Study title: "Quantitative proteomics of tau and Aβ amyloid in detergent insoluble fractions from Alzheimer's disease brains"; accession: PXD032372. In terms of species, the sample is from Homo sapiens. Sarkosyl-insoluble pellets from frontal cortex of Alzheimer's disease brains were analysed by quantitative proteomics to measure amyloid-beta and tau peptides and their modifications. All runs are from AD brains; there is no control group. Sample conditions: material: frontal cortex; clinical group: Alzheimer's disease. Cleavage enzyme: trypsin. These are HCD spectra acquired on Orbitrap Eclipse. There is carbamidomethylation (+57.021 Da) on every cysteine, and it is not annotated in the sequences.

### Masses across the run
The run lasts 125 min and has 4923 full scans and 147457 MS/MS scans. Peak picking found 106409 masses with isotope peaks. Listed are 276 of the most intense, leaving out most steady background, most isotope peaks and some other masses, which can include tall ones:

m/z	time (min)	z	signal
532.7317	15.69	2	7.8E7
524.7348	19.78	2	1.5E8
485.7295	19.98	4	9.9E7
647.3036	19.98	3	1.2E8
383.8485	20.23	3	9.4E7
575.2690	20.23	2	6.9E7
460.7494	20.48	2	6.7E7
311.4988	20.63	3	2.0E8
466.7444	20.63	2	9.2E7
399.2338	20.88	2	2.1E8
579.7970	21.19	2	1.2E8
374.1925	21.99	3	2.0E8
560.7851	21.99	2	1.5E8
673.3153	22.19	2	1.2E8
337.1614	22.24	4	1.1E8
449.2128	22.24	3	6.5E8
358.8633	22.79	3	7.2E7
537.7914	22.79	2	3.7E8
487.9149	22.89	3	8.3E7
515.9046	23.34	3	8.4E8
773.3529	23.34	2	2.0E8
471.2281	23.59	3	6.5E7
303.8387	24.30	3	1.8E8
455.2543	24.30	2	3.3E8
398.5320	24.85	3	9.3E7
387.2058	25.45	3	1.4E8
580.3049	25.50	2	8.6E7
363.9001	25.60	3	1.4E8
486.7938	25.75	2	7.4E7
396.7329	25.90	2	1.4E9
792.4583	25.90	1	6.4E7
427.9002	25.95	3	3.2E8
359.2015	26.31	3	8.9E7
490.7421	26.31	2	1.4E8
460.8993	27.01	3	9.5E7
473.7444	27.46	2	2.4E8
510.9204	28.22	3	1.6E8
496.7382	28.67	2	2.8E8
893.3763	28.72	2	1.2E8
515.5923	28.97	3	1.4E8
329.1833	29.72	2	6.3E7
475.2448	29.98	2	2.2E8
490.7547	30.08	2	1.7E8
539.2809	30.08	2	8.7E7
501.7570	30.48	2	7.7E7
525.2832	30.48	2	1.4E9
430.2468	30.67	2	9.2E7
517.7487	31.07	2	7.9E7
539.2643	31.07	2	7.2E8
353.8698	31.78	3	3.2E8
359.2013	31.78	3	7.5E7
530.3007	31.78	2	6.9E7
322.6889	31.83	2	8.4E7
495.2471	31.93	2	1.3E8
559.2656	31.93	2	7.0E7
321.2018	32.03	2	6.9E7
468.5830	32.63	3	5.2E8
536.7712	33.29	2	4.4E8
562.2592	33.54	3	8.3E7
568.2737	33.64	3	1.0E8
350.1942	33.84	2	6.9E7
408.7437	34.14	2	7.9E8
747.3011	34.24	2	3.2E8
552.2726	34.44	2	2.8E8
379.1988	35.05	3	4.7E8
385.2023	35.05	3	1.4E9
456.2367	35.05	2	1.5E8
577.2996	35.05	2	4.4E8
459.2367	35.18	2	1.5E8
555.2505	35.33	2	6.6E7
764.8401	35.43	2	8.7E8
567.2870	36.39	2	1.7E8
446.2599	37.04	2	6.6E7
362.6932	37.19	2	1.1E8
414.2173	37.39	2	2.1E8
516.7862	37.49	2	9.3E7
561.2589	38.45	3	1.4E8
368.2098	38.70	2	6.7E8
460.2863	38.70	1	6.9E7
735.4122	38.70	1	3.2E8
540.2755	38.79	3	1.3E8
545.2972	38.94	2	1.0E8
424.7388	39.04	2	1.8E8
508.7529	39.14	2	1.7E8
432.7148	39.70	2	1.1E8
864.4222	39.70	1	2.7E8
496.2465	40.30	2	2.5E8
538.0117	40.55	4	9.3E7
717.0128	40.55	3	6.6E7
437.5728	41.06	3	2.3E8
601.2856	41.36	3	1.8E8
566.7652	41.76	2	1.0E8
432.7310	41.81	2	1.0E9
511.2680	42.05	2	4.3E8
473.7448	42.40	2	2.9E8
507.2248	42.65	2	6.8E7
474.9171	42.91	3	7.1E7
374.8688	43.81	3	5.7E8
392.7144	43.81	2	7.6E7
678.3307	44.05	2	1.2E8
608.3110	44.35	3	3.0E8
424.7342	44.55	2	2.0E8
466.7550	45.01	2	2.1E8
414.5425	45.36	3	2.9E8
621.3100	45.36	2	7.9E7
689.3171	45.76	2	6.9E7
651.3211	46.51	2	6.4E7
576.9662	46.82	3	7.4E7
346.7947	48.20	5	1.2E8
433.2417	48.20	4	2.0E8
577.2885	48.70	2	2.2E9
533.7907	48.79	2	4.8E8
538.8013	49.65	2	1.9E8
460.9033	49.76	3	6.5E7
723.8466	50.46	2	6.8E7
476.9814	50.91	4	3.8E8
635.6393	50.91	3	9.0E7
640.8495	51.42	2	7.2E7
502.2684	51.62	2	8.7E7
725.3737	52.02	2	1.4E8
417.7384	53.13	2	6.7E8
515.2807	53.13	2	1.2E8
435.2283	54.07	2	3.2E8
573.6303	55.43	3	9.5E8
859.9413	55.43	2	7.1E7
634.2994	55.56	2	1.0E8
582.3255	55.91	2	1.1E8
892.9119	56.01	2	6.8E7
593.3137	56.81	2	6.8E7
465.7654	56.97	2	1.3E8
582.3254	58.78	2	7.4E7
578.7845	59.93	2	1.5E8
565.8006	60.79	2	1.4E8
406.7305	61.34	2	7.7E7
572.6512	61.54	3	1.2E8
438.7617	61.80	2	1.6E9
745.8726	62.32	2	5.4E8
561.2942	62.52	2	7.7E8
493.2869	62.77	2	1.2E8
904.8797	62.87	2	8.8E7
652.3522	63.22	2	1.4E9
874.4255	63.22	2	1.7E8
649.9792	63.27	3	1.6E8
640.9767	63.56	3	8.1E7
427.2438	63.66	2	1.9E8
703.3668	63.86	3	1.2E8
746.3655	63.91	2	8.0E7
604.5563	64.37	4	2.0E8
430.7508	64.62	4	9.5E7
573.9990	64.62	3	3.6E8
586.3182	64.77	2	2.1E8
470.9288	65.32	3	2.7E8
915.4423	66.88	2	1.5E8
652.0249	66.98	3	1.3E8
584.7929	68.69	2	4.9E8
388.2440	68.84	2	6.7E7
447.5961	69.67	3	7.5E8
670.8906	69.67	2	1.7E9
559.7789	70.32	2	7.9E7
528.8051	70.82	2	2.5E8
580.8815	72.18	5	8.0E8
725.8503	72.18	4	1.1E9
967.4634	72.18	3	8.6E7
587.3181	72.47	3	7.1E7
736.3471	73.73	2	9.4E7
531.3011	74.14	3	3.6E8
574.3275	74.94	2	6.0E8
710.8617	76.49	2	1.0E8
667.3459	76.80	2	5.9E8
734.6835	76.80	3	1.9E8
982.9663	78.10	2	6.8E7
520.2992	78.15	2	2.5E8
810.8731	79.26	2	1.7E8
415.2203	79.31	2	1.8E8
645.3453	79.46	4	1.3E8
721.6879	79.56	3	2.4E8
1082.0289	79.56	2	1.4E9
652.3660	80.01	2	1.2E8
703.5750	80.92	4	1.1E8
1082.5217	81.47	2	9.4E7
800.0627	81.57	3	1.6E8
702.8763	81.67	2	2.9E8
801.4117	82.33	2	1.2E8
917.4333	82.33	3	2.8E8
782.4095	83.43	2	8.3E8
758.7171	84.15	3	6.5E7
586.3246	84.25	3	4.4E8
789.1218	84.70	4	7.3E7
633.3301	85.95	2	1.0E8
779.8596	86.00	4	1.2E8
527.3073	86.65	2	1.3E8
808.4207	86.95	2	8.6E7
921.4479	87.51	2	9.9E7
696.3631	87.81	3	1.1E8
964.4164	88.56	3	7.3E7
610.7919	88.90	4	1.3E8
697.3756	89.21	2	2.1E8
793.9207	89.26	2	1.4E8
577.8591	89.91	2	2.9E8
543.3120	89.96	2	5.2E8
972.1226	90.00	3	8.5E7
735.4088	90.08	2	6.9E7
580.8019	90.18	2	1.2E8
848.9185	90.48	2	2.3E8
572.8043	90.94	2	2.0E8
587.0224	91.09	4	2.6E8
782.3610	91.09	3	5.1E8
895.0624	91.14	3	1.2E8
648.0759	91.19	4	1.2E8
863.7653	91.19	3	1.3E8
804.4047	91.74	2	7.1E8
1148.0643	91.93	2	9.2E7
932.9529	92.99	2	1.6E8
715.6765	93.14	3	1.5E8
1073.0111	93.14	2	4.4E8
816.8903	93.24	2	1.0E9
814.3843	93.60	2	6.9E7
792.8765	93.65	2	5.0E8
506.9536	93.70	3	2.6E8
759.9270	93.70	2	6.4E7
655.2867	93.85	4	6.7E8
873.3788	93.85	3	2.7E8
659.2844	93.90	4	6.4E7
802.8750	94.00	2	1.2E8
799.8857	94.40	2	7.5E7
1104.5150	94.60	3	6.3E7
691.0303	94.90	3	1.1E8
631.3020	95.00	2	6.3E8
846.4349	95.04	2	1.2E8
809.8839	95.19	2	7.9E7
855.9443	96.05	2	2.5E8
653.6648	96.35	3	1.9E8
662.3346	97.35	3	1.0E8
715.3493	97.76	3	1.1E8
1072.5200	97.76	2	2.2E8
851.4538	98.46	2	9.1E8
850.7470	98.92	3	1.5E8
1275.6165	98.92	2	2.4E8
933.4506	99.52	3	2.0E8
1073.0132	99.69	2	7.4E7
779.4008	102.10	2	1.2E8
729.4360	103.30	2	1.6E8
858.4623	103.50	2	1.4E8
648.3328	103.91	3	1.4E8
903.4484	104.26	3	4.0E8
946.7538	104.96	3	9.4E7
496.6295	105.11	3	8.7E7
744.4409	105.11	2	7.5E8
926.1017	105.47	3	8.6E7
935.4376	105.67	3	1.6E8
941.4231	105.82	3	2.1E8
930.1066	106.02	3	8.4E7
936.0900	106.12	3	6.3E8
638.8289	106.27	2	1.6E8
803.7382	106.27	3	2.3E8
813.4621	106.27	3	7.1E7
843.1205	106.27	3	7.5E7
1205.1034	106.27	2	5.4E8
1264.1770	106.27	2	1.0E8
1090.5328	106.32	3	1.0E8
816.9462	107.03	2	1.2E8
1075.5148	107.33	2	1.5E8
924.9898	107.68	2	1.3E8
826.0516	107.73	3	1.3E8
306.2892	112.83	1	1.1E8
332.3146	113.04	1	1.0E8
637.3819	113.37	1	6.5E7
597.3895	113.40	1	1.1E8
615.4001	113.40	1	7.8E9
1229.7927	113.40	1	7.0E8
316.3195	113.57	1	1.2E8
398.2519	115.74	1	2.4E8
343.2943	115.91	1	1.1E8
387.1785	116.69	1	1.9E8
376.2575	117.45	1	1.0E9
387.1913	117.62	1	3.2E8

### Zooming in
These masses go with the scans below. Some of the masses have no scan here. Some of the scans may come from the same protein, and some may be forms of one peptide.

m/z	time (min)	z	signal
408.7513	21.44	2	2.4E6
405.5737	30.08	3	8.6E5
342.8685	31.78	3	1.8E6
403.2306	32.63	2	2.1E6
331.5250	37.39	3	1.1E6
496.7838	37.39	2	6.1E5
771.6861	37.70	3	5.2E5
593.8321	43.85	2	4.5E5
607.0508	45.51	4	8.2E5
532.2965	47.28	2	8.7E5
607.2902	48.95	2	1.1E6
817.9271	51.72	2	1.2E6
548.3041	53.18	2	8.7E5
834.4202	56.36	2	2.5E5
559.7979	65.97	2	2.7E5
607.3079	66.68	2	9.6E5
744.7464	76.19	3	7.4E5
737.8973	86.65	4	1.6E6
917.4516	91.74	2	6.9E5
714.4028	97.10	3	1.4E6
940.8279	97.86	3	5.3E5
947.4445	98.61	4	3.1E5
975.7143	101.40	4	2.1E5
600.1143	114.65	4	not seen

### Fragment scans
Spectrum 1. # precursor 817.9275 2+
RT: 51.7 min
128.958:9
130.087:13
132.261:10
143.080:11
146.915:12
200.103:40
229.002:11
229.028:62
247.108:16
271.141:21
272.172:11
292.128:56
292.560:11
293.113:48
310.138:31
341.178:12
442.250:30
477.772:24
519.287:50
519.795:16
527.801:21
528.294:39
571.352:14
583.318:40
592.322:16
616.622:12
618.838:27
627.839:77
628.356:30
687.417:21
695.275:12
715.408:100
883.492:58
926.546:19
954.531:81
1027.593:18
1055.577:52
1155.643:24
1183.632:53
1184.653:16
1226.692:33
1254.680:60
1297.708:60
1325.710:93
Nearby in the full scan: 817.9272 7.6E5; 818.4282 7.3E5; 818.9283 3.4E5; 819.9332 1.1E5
Leading candidate: RVTITGSPAATQAAQY (prob. 99%)
What each peak is: 143.080 -> internal-AA, 200.103 -> internal-QA, 292.128 -> y2-18, 293.113 -> y2-17, 310.138 -> y2, 341.178 -> internal-PAAT, 442.250 -> b9^2, 477.772 -> b10^2, 519.287 -> b11-18^2, 528.294 -> b11^2, 571.352 -> b5, 583.318 -> b12-18^2, 592.322 -> b12^2, 618.838 -> b13-18^2, 627.839 -> b13^2, 715.408 -> b7, 883.492 -> b9, 954.531 -> b10, 1055.577 -> b11, 1155.643 -> a12, 1183.632 -> b12, 1254.680 -> b13, 1297.708 -> a14, 1325.710 -> b14

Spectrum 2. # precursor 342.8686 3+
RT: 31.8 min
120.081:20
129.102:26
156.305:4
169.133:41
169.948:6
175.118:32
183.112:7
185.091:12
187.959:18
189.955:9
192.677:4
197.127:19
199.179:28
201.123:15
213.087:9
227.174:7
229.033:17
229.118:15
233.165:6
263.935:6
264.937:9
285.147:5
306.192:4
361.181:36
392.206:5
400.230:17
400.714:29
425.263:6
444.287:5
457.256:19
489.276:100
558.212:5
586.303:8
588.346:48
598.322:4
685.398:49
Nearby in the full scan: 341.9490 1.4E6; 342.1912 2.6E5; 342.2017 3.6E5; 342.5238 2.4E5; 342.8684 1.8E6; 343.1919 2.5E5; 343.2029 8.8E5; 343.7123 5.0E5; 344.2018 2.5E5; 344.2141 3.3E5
Leading candidate: LLDPVKGER (prob. 99%)
What each peak is: 169.133 -> internal-PV-28, 175.118 -> y1, 185.091 -> internal-DP-28, 197.127 -> internal-PV, 199.179 -> a2, 201.123 -> internal-LD-28, 213.087 -> internal-DP, 227.174 -> b2, 229.118 -> internal-LD, 361.181 -> y3, 392.206 -> y7-17^2, 400.714 -> y7^2, 457.256 -> y8^2, 489.276 -> y4, 588.346 -> y5, 685.398 -> y6

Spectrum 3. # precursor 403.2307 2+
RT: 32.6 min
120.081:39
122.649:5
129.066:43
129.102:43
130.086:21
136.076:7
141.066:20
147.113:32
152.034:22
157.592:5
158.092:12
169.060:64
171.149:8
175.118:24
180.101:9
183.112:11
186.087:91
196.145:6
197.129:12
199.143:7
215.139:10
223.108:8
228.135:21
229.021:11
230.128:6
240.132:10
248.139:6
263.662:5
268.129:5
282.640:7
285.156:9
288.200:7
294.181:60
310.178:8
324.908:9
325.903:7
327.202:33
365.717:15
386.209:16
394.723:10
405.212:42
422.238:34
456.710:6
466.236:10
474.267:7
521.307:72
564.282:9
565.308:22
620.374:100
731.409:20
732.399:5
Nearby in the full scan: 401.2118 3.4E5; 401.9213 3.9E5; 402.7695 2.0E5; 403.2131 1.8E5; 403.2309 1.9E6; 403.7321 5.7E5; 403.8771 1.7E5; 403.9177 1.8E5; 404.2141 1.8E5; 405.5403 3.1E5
Leading candidate: GQVVQFK (prob. 99%)
What each peak is: 120.081 -> Imm-F, 129.102 -> y1-18, 130.086 -> y1-17, 147.113 -> y1, 158.092 -> a2, 169.060 -> b2-17, 171.149 -> internal-VV-28, 186.087 -> b2, 199.143 -> internal-VV, 228.135 -> internal-QV, 268.129 -> b3-17, 285.156 -> b3, 294.181 -> y2, 327.202 -> internal-QVV, 394.723 -> precursor-17^2, 405.212 -> y3-17, 422.238 -> y3, 474.267 -> internal-VVQF, 521.307 -> y4, 620.374 -> y5, 731.409 -> y6-17

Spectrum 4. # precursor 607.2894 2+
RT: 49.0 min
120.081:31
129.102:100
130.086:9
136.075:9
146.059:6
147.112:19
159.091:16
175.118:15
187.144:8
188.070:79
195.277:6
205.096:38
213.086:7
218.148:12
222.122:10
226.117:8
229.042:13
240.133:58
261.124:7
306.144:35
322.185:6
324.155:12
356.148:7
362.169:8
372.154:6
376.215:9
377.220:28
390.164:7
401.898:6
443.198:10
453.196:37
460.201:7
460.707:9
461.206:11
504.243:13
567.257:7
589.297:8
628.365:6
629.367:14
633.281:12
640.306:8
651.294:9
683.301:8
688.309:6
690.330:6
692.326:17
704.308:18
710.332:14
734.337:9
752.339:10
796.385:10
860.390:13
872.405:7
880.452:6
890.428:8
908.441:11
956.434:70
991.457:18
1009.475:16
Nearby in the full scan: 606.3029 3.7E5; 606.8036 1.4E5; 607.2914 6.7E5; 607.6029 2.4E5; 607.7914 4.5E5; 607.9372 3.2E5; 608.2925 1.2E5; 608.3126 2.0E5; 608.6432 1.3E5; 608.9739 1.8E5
Leading candidate: EKPPEEPTTW (prob. 99%)
What each peak is: 159.091 -> Imm-W, 205.096 -> y1, 240.133 -> b2-18, 306.144 -> y2, 324.155 -> internal-PPE, 453.196 -> internal-PPEE, 504.243 -> y4, 633.281 -> y5, 651.294 -> internal-PPEEPT, 692.326 -> b6-18, 710.332 -> b6, 890.428 -> b8-18, 908.441 -> b8, 956.434 -> y8, 991.457 -> b9-18, 1009.475 -> b9

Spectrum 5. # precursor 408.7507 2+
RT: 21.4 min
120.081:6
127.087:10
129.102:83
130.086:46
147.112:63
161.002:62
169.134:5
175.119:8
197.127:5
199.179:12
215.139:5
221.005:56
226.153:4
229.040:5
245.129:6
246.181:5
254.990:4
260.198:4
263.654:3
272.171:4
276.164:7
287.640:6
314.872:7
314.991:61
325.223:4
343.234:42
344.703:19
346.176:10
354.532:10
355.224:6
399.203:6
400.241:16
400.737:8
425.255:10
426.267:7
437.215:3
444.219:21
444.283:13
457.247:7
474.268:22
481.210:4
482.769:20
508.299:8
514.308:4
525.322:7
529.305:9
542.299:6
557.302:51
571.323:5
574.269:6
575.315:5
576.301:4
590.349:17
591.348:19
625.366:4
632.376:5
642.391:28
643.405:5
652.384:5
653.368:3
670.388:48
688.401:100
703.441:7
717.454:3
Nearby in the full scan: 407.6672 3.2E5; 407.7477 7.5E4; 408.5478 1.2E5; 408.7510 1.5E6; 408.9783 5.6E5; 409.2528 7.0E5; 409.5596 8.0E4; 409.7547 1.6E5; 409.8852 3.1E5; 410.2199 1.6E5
Leading candidate: KPFTPVK (prob. 99%)
What each peak is: 120.081 -> Imm-F, 129.102 -> y1-18, 130.086 -> y1-17, 147.112 -> y1, 169.134 -> internal-PV-28, 197.127 -> internal-PV, 226.153 -> b2, 245.129 -> internal-PF, 246.181 -> y2, 325.223 -> y3-18, 343.234 -> y3, 344.703 -> y6^2, 346.176 -> internal-PFT, 400.241 -> precursor-17^2, 426.267 -> y4-18, 444.283 -> y4, 457.247 -> b4-17, 474.268 -> b4, 542.299 -> internal-PFTPV, 571.323 -> b5, 591.348 -> y5, 642.391 -> a6, 652.384 -> b6-18, 653.368 -> b6-17, 670.388 -> b6, 688.401 -> y6

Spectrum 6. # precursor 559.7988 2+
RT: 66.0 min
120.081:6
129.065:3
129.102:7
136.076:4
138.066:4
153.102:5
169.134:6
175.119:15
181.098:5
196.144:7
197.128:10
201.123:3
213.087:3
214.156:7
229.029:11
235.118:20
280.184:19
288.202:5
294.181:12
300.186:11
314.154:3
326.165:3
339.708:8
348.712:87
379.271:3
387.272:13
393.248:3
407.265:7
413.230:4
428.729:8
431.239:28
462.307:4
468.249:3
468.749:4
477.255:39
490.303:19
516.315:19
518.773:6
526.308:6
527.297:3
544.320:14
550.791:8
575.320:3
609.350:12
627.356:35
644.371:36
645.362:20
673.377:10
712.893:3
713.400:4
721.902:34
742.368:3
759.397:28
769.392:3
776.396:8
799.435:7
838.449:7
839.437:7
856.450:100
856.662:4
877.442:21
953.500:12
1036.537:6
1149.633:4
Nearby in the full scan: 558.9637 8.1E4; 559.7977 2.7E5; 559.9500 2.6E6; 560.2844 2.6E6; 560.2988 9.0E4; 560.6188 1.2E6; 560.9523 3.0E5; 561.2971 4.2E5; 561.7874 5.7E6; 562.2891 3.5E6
Leading candidate: QITMEELVR (prob. 90%)
What each peak is: 175.119 -> y1, 214.156 -> a2, 326.165 -> b3-17, 387.272 -> y3, 516.315 -> y4, 550.791 -> precursor-18^2, 645.362 -> y5, 776.396 -> y6, 877.442 -> y7

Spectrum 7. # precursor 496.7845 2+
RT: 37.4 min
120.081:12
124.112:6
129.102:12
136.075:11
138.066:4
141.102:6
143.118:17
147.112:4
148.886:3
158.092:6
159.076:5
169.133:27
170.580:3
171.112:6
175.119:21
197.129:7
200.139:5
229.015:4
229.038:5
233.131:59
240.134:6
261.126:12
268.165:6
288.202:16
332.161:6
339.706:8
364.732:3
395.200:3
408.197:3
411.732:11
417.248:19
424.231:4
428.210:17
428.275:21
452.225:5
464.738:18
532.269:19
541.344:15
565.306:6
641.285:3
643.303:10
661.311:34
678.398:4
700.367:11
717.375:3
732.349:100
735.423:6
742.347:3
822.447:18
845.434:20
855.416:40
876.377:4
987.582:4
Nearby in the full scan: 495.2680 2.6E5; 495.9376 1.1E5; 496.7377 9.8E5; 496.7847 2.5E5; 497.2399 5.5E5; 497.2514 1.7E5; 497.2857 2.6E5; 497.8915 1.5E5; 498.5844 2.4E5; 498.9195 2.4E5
Leading candidate: GLSGHLPGVR (prob. 99%)
What each peak is: 143.118 -> a2, 158.092 -> y1-17, 171.112 -> b2, 175.119 -> y1, 240.134 -> b3-18, 339.706 -> y6^2, 411.732 -> y8^2, 424.231 -> a5, 452.225 -> b5, 541.344 -> y5, 565.306 -> b6, 678.398 -> y6, 735.423 -> y7, 822.447 -> y8
Likely co-fragmented peptide: M(ox)LAEDELR [z=2] - 261.126 -> b2, 288.202 -> y2, 332.161 -> b3, 532.269 -> y4, 661.311 -> y5, 732.349 -> y6, 845.434 -> y7

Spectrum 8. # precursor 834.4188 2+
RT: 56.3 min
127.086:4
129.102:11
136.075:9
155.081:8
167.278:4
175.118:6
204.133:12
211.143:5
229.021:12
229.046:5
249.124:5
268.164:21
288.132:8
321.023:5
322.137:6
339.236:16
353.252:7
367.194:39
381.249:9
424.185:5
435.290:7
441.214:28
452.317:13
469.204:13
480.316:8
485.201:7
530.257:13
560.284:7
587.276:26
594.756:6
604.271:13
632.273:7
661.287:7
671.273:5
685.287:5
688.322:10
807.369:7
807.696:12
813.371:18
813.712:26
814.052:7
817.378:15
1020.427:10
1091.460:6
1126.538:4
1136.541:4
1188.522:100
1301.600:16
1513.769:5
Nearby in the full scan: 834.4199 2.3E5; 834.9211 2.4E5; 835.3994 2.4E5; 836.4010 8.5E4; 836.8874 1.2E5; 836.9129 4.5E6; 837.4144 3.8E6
Leading candidate: GPLVLPAGGGAQDESGSR (prob. 90%)
What each peak is: 127.086 -> a2, 155.081 -> b2, 175.118 -> y1, 268.164 -> b3, 381.249 -> internal-VLPA, 480.316 -> b5, 594.756 -> y13^2, 1020.427 -> y11, 1091.460 -> y12, 1188.522 -> y13, 1301.600 -> y14, 1513.769 -> y16

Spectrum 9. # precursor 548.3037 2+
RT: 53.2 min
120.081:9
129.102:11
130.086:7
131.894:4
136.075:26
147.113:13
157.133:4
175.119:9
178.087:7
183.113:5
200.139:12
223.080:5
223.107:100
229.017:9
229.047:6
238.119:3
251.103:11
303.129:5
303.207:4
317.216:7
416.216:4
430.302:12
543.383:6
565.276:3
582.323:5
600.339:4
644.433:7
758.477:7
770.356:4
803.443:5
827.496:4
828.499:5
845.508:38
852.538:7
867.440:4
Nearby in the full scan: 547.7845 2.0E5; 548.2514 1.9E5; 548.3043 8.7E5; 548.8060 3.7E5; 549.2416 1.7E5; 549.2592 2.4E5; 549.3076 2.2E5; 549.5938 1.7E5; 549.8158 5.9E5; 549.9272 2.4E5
Leading candidate: SYSNTILAVK (prob. 99%)
What each peak is: 129.102 -> y1-18, 130.086 -> y1-17, 136.075 -> Imm-Y, 147.113 -> y1, 223.107 -> a2, 251.103 -> b2, 303.129 -> internal-SNT, 317.216 -> y3, 416.216 -> internal-SNTI, 430.302 -> y4, 543.383 -> y5, 644.433 -> y6, 758.477 -> y7, 827.496 -> y8-18, 845.508 -> y8

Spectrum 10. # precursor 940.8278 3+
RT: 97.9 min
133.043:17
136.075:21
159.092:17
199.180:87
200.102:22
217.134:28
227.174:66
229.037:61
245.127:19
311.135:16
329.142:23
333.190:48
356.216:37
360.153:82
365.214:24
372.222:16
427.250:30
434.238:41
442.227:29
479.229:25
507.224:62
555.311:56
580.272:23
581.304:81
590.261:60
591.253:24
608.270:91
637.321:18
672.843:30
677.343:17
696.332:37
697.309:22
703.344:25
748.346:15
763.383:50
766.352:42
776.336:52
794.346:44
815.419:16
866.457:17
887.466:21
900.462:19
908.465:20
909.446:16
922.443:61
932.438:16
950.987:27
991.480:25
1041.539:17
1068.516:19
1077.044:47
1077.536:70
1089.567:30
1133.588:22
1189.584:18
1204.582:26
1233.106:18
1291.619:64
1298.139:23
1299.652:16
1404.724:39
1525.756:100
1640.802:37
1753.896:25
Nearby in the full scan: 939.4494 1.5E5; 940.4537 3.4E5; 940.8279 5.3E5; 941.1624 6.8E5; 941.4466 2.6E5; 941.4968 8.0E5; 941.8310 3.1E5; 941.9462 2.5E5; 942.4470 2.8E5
Leading candidate: LLEAQIATGGIIDPEESHRLPVEVAY (prob. 90%)
What each peak is: 136.075 -> Imm-Y, 199.180 -> a2, 227.174 -> b2, 311.135 -> internal-EAQ-18, 329.142 -> internal-EAQ, 356.216 -> b3, 427.250 -> b4, 442.227 -> internal-LEAQ, 555.311 -> b5, 677.343 -> y6, 763.383 -> y13^2, 1041.539 -> y19^2, 1068.516 -> y20-17^2, 1077.044 -> y20^2, 1133.588 -> y21^2, 1299.652 -> y11, 1525.756 -> y13, 1640.802 -> y14, 1753.896 -> y15

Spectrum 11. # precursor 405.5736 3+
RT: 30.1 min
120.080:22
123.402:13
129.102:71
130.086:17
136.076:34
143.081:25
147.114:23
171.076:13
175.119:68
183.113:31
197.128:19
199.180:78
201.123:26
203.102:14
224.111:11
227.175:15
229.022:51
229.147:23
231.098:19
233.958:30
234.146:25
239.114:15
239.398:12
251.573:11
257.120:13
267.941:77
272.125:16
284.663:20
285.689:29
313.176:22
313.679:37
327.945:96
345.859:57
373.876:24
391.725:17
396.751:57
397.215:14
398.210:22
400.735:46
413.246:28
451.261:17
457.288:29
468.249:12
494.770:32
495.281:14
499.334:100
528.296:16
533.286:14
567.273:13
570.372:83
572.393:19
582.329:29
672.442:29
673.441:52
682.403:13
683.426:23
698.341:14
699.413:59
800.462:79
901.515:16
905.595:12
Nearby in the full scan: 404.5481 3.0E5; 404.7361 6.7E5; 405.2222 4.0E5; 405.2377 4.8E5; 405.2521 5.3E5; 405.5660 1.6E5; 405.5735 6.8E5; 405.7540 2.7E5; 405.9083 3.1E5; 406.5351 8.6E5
Leading candidate: ILSTTEAPVKR (prob. 99%)
What each peak is: 175.119 -> y1, 199.180 -> a2, 227.175 -> b2, 285.689 -> y5^2, 391.725 -> y7-18^2, 400.735 -> y7^2, 451.261 -> y8^2, 494.770 -> y9^2, 499.334 -> y4, 570.372 -> y5, 699.413 -> y6, 800.462 -> y7, 901.515 -> y8

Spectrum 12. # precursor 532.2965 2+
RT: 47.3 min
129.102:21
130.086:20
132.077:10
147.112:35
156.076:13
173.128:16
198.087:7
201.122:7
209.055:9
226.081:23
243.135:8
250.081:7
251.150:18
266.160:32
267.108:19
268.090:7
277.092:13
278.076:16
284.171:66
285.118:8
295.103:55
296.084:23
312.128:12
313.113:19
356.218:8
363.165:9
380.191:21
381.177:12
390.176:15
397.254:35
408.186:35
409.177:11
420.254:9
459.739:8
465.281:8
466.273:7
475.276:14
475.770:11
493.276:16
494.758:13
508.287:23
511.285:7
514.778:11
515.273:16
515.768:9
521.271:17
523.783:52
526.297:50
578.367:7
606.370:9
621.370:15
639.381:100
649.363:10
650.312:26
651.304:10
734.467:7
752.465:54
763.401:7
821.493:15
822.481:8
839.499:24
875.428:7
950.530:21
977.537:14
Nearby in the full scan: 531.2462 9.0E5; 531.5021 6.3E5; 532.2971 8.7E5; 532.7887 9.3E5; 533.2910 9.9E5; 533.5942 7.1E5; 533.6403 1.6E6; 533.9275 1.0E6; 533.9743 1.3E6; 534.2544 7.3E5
Leading candidate: not identified

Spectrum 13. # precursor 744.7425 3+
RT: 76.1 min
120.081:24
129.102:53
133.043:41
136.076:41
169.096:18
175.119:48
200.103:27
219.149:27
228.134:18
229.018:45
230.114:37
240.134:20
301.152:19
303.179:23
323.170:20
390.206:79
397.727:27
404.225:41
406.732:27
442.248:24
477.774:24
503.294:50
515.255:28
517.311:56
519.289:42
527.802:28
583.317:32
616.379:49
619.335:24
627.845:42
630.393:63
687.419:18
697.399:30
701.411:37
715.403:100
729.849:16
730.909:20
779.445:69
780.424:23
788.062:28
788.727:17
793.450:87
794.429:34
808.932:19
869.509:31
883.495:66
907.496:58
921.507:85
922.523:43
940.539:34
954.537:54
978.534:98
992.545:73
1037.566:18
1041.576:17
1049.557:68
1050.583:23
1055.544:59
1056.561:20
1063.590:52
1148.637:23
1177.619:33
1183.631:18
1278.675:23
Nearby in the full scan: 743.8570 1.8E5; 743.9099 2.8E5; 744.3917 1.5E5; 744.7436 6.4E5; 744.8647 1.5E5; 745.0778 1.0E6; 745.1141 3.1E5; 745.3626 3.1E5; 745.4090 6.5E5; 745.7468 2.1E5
Against scan 1, this peptide measures about 597.37 Da heavier. Recurring here: that scan's b7, b9, b9^2, b10, b10^2, b12 and b13^2. Shifted by that mass: scan 1's y2 to 907.496 (y7 here).
Leading candidate: RVTITGSPAATQAAQYLISQR (prob. 99%)
What each peak is: 120.081 -> b2-17^2, 136.076 -> Imm-Y, 169.096 -> internal-PA, 175.119 -> y1, 200.103 -> internal-QA, 230.114 -> internal-TQ, 240.134 -> internal-PAA, 301.152 -> internal-ATQ, 303.179 -> y2, 390.206 -> y3, 397.727 -> b8-18^2, 406.732 -> b8^2, 442.248 -> b9^2, 477.774 -> b10^2, 503.294 -> y4, 519.289 -> b11-18^2, 583.317 -> b12-18^2, 616.379 -> y5, 619.335 -> b13-17^2, 627.845 -> b13^2, 697.399 -> b7-18, 715.403 -> b7, 779.445 -> y6, 808.932 -> b16^2, 883.495 -> b9, 907.496 -> y7, 954.537 -> b10, 978.534 -> y8, 1037.566 -> b11-18, 1049.557 -> y9, 1177.619 -> y10, 1183.631 -> b12, 1278.675 -> y11

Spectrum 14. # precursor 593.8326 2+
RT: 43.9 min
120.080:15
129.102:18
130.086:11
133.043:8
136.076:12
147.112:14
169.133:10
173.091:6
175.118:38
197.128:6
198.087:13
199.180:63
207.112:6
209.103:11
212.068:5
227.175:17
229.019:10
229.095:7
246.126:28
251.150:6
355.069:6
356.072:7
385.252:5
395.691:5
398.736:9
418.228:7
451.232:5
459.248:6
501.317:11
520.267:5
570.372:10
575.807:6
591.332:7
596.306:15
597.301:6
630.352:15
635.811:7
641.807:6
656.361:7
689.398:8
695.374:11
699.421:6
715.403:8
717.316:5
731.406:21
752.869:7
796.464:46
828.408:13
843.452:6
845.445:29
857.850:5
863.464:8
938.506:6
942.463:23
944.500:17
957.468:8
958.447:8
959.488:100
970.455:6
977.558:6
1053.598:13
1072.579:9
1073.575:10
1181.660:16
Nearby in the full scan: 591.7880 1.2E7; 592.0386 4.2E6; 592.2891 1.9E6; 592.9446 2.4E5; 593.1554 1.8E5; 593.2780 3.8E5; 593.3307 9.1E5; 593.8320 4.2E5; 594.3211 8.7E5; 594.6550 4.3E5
Leading candidate: none found

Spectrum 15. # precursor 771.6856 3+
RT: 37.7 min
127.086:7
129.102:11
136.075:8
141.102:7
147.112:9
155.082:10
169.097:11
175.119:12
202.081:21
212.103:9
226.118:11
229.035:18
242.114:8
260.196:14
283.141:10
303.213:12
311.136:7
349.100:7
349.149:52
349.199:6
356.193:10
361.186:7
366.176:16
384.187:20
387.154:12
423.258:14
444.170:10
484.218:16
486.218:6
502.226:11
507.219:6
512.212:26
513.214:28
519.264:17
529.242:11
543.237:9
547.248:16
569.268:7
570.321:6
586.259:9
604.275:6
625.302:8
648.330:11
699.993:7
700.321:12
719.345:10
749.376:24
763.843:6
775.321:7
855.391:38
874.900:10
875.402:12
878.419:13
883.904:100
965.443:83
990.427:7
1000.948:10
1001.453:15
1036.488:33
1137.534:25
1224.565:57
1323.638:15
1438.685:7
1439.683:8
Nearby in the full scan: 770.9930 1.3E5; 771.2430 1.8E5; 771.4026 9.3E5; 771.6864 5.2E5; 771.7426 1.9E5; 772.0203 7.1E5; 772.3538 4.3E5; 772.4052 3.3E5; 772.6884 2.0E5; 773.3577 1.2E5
Leading candidate: TGGPAYGPSSDVSTASETESEKR (prob. 99%)
What each peak is: 127.086 -> internal-GP-28, 136.075 -> Imm-Y, 141.102 -> internal-PA-28, 155.082 -> internal-GP, 169.097 -> internal-PA, 175.119 -> y1, 212.103 -> internal-GGP, 226.118 -> internal-GPA, 242.114 -> internal-GPS, 283.141 -> internal-GGPA, 303.213 -> y2, 356.193 -> a5, 366.176 -> b5-18, 384.187 -> b5, 486.218 -> internal-PSSDV, 529.242 -> b6-18, 547.248 -> b6, 569.268 -> y10^2, 586.259 -> b7-18, 604.275 -> b7, 648.330 -> y5, 699.993 -> y20^3, 700.321 -> y20^3 13C, 749.376 -> y6, 855.391 -> y16^2, 874.900 -> y17-18^2, 875.402 -> y17-18^2 13C, 878.419 -> y7, 883.904 -> y17^2, 965.443 -> y8, 1000.948 -> y19^2, 1001.453 -> y19^2 13C, 1036.488 -> y9, 1137.534 -> y10, 1224.565 -> y11, 1323.638 -> y12

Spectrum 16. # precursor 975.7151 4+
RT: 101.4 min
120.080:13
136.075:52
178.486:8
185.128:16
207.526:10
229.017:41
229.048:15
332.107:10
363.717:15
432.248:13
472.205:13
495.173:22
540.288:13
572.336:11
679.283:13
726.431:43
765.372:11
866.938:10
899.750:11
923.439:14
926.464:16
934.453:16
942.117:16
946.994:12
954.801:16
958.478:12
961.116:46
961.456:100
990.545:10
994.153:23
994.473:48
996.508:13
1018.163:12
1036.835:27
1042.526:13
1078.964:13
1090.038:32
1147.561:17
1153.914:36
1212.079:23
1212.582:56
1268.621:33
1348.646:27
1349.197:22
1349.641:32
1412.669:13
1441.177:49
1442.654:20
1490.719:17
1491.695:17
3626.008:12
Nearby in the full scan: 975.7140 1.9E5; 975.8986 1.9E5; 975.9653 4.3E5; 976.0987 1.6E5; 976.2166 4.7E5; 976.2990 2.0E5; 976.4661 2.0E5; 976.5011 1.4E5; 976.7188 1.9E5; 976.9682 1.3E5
Leading candidate: LAYTDDLGAVGGACLEDEASALRLDEDSEHPPMILR (prob. 90%)
What each peak is: 136.075 -> Imm-Y, 185.128 -> b2, 332.107 -> internal-TDD, 363.717 -> y6^2, 432.248 -> y7^2, 495.173 -> internal-YTDD, 540.288 -> y9^2, 679.283 -> b6, 726.431 -> y6, 765.372 -> y20^3, 942.117 -> y25^3, 961.116 -> y26^3, 961.456 -> y26^3 13C, 994.153 -> y27^3, 1036.835 -> y29^3, 1090.038 -> y19^2, 1147.561 -> y20^2, 1212.079 -> y21^2, 1212.582 -> y21^2 13C, 1268.621 -> y22^2, 1348.646 -> y23^2, 1412.669 -> y25^2, 1441.177 -> y26^2, 1490.719 -> y27^2

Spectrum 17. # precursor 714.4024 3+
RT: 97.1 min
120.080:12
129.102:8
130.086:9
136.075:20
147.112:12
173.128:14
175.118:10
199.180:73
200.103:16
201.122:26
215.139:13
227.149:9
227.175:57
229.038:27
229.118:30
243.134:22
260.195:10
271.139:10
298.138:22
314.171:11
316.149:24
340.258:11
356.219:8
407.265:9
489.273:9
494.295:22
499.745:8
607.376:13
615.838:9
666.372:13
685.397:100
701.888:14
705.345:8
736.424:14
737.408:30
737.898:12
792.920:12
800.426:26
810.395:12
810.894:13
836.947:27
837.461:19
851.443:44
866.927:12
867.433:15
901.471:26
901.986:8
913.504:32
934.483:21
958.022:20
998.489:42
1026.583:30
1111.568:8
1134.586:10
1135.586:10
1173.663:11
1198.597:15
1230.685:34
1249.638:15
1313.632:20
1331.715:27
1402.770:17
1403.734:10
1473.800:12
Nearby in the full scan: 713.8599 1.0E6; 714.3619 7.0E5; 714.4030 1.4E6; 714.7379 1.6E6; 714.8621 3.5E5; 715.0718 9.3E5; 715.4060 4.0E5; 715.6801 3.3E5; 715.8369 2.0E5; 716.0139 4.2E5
Compared with scan 2, this peptide measures about 1114.60 Da heavier. The peaks in common include scan 2's b2, y1, y4 and y6. Shifted by that mass, divided by the ion's charge: scan 2's y7^2 to 958.022 (y18^2 here).
Leading candidate: LLLEAQAATGFLLDPVKGER (prob. 99%)
What each peak is: 120.080 -> Imm-F, 175.118 -> y1, 199.180 -> a2, 200.103 -> internal-AQ, 201.122 -> internal-LD-28, 215.139 -> internal-LE-28, 227.175 -> b2, 229.118 -> internal-LD, 243.134 -> internal-LE, 271.139 -> internal-AQA, 314.171 -> internal-LEA, 340.258 -> b3, 356.219 -> internal-LLE, 489.273 -> y4, 615.838 -> y11^2, 666.372 -> y12^2, 685.397 -> y6, 701.888 -> y13^2, 737.408 -> y14^2, 792.920 -> y15-17^2, 800.426 -> y7, 836.947 -> y16^2, 901.471 -> y17^2, 913.504 -> y8, 958.022 -> y18^2, 1026.583 -> y9, 1173.663 -> y10, 1230.685 -> y11, 1331.715 -> y12, 1402.770 -> y13, 1473.800 -> y14

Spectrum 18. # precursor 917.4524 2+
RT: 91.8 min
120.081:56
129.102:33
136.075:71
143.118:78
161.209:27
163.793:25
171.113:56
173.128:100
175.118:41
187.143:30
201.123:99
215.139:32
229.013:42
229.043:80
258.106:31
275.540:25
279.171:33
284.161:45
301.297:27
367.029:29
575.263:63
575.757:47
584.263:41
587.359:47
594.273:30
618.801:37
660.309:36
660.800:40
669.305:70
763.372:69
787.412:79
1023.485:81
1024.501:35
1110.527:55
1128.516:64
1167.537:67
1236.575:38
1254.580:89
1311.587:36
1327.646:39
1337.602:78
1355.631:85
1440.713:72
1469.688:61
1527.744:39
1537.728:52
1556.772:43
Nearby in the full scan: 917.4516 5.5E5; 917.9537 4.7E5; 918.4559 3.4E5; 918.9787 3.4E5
Leading candidate: AVTGYRDPYSGSTISLF (prob. 99%)
What each peak is: 120.081 -> Imm-F, 136.075 -> Imm-Y, 143.118 -> a2, 171.113 -> b2, 173.128 -> internal-VT-28, 187.143 -> internal-TI-28, 201.123 -> internal-VT, 215.139 -> internal-TI, 279.171 -> y2, 575.263 -> b11-18^2, 575.757 -> b11-17^2, 669.305 -> b13-18^2, 763.372 -> b7, 1023.485 -> b9, 1110.527 -> b10, 1167.537 -> b11, 1236.575 -> b12-18, 1254.580 -> b12, 1337.602 -> b13-18, 1355.631 -> b13, 1537.728 -> b15-18

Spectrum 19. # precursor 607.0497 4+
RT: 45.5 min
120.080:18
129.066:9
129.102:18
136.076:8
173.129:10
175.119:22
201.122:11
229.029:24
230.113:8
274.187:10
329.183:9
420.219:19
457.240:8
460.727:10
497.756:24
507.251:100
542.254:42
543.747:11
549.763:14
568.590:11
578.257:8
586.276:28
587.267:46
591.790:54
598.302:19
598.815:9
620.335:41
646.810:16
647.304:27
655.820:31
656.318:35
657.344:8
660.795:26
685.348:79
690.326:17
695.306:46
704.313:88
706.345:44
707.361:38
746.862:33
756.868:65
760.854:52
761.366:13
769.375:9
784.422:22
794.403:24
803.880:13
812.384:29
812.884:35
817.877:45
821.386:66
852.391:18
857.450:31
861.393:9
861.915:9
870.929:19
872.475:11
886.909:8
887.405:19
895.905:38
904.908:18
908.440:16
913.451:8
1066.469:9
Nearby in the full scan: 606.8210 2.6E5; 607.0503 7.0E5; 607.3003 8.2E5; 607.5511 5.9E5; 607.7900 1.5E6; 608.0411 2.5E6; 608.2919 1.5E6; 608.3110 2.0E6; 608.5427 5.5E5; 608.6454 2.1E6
Leading candidate: GAEKAEVVETTQVYTEEETRR (prob. 99%)
What each peak is: 129.066 -> b2, 136.076 -> Imm-Y, 175.119 -> y1, 230.113 -> a3, 329.183 -> internal-AEK, 457.240 -> b5, 460.727 -> y7^2, 542.254 -> y8^2, 549.763 -> b11-17^2, 586.276 -> b6, 591.790 -> y9^2, 646.810 -> y10-18^2, 647.304 -> y10-17^2, 655.820 -> y10^2, 656.318 -> y10^2 13C, 685.348 -> b7, 706.345 -> y11^2, 756.868 -> y12^2, 784.422 -> b8, 812.384 -> y13-18^2, 812.884 -> y13-17^2, 821.386 -> y13^2, 861.915 -> y14-18^2, 870.929 -> y14^2, 913.451 -> b9, 1066.469 -> y8-17
Likely co-fragmented peptide: RGVSGDRDENSFSLNSSISSSAR [z=4] - 420.219 -> y4, 507.251 -> y5, 620.335 -> y6, 794.403 -> y8, 908.440 -> y9

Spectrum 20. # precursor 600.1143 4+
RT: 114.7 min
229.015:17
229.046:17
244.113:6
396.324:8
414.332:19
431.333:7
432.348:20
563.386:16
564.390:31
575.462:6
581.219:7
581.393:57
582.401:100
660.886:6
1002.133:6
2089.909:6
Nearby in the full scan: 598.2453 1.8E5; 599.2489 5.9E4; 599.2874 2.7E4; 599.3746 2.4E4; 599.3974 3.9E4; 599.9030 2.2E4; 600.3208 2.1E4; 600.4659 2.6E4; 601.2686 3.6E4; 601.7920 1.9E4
Leading candidate: no reliable match

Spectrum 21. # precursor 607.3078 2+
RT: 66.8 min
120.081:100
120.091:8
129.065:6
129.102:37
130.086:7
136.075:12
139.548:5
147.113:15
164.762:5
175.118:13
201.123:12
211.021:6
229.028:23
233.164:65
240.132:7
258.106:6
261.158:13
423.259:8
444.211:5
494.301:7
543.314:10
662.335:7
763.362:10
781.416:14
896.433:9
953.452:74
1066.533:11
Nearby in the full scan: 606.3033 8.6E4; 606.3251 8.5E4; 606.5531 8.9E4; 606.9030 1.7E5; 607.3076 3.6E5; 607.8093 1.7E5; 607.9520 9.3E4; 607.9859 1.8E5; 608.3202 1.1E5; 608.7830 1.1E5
Leading candidate: FLGDASEAYLK (prob. 99%)
What each peak is: 120.081 -> Imm-F, 129.102 -> y1-18, 130.086 -> y1-17, 136.075 -> Imm-Y, 147.113 -> y1, 233.164 -> a2, 261.158 -> b2, 423.259 -> y3, 494.301 -> y4, 781.416 -> y7, 896.433 -> y8, 953.452 -> y9, 1066.533 -> y10

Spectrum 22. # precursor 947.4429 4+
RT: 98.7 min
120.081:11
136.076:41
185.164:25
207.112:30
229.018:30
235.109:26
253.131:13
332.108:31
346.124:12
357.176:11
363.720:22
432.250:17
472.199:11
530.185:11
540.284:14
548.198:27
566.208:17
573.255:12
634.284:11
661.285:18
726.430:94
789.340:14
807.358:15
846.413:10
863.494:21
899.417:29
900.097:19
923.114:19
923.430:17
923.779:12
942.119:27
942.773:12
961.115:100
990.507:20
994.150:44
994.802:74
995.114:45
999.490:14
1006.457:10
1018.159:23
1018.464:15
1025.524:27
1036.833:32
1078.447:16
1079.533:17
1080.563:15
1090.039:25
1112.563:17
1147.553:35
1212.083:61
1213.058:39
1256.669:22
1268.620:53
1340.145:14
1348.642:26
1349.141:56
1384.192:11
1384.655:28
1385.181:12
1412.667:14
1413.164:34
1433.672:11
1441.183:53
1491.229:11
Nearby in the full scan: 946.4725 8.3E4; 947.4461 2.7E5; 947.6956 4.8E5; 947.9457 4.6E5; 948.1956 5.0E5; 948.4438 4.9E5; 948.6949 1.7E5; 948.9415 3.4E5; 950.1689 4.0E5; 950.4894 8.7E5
Relative to scan 16, the neutral mass is about 113.09 Da lighter. The peaks in common include scan 16's y22^2, y23^2, y25^2, y25^3, y26^2, y26^3, y27^3 and y29^3. Shifted by that mass: that scan's b6 to 566.208 (b5 here).
Leading candidate: AYTDDLGAVGGACLEDEASALRLDEDSEHPPMILR (prob. 90%)
What each peak is: 136.076 -> Imm-Y, 207.112 -> a2, 235.109 -> b2, 332.108 -> internal-TDD, 357.176 -> internal-DLGA, 363.720 -> y6^2, 432.250 -> y7^2, 540.284 -> y9^2, 548.198 -> b5-18, 566.208 -> b5, 661.285 -> b6-18, 726.430 -> y6, 789.340 -> b8-18, 807.358 -> b8, 863.494 -> y7, 899.417 -> y23^3, 923.114 -> y24^3, 942.119 -> y25^3, 961.115 -> y26^3, 994.150 -> y27^3, 1025.524 -> y18^2, 1036.833 -> y29^3, 1090.039 -> y19^2, 1147.553 -> y20^2, 1212.083 -> y21^2, 1268.620 -> y22^2, 1340.145 -> y23-17^2, 1348.642 -> y23^2, 1349.141 -> y23^2 13C, 1412.667 -> y25^2, 1413.164 -> y25^2 13C, 1441.183 -> y26^2

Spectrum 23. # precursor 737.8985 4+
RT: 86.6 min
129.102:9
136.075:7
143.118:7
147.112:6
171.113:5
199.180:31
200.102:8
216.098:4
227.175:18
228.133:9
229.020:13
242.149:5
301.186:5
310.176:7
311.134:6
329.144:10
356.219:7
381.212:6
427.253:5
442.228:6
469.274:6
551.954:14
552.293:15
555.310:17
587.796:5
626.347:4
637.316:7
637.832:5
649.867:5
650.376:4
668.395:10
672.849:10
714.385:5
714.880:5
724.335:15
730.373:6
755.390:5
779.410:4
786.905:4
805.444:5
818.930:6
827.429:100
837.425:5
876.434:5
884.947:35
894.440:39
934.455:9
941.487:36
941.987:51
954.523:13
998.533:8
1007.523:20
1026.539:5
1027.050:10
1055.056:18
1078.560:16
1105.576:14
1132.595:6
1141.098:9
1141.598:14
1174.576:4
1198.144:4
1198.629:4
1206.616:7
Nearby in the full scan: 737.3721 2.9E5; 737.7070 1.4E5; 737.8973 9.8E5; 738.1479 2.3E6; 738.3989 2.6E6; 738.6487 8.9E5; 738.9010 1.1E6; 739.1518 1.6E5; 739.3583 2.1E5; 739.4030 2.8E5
Compared with scan 10, this peptide measures about 128.10 Da heavier. Shared peaks include scan 10's b2, b3, b4 and b5. Shifted by that mass, divided by the ion's charge: that scan's y6 to 805.444 (y7 here), y13^2 to 827.429 (y14^2 here), y19^2 to 1105.576 (y20^2 here), y20^2 to 1141.098 (y21^2 here).
Leading candidate: LLEAQIATGGIIDPEESHRLPVEVAYK (prob. 99%)
What each peak is: 129.102 -> y1-18, 136.075 -> Imm-Y, 143.118 -> internal-GI-28, 147.112 -> y1, 171.113 -> internal-GI, 199.180 -> a2, 200.102 -> internal-AQ, 216.098 -> internal-TGG, 227.175 -> b2, 228.133 -> internal-GGI, 242.149 -> internal-QI, 310.176 -> y2, 311.134 -> internal-EAQ-18, 329.144 -> internal-EAQ, 356.219 -> b3, 381.212 -> y3, 427.253 -> b4, 442.228 -> internal-LEAQ, 551.954 -> y14^3, 552.293 -> y14^3 13C, 555.310 -> b5, 649.867 -> y11^2, 668.395 -> b6, 714.385 -> y12^2, 714.880 -> y12^2 13C, 805.444 -> y7, 827.429 -> y14^2, 876.434 -> y15-17^2, 884.947 -> y15^2, 941.487 -> y16^2, 941.987 -> y16^2 13C, 954.523 -> b10, 1007.523 -> b19-17^2, 1026.539 -> y18^2, 1055.056 -> y19^2, 1105.576 -> y20^2, 1141.098 -> y21^2, 1141.598 -> y21^2 13C

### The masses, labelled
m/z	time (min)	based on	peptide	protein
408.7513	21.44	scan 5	KPFTPVK	FARSA
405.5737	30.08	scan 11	ILSTTEAPVKR	FXR2
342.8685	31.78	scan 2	LLDPVKGER	PLEC
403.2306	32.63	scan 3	GQVVQFK	DBT
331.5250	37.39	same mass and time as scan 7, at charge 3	GLSGHLPGVR	ZFYVE1
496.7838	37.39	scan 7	GLSGHLPGVR	ZFYVE1
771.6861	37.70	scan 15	TGGPAYGPSSDVSTASETESEKR	FXR2
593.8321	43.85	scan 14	unknown	-
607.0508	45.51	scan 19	GAEKAEVVETTQVYTEEETRR	PLEC
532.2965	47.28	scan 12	unknown	-
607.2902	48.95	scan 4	EKPPEEPTTW	WIPI2
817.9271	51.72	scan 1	RVTITGSPAATQAAQY	NOVA2
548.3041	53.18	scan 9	SYSNTILAVK	WIPI2
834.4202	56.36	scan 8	GPLVLPAGGGAQDESGSR	PWWP3A
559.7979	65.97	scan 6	QITMEELVR	PLEC
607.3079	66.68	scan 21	FLGDASEAYLK	ZFYVE1
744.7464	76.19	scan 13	RVTITGSPAATQAAQYLISQR	NOVA2
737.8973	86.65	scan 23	LLEAQIATGGIIDPEESHRLPVEVAYK	PLEC
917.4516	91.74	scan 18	AVTGYRDPYSGSTISLF	PLEC
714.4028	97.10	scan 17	LLLEAQAATGFLLDPVKGER	PLEC
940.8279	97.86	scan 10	LLEAQIATGGIIDPEESHRLPVEVAY	PLEC
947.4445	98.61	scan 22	AYTDDLGAVGGACLEDEASALRLDEDSEHPPMILR	WIPI2
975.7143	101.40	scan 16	LAYTDDLGAVGGACLEDEASALRLDEDSEHPPMILR	WIPI2
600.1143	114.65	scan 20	unknown	-

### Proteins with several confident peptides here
- Scans 1 and 13: 2 peptides of RNA-binding protein Nova-2 (NOVA2, Q9UNW9). These scans cover residues 456-476 of its 492 residues.
- Scans 2, 6, 10, 17, 18, 19 and 23: 7 peptides of Plectin (PLEC, Q15149). These scans cover residues 3569-3585, 3682-3702, 3859-3878, 4028-4036 and 4179-4205 of its 4684 residues.
- Scans 4, 9, 16 and 22: 4 peptides of WD repeat domain phosphoinositide-interacting protein 2 (WIPI2, Q9Y4P8). These scans cover residues 114-123, 282-291 and 417-452 of its 454 residues.
- Scans 7 and 21: 2 peptides of Zinc finger FYVE domain-containing protein 1 (ZFYVE1, Q9HBF4). These scans cover residues 76-85 and 279-289 of its 777 residues.
- Scans 11 and 15: 2 peptides of RNA-binding protein FXR2 (FXR2, P51116). These scans cover residues 180-190 and 438-460 of its 673 residues.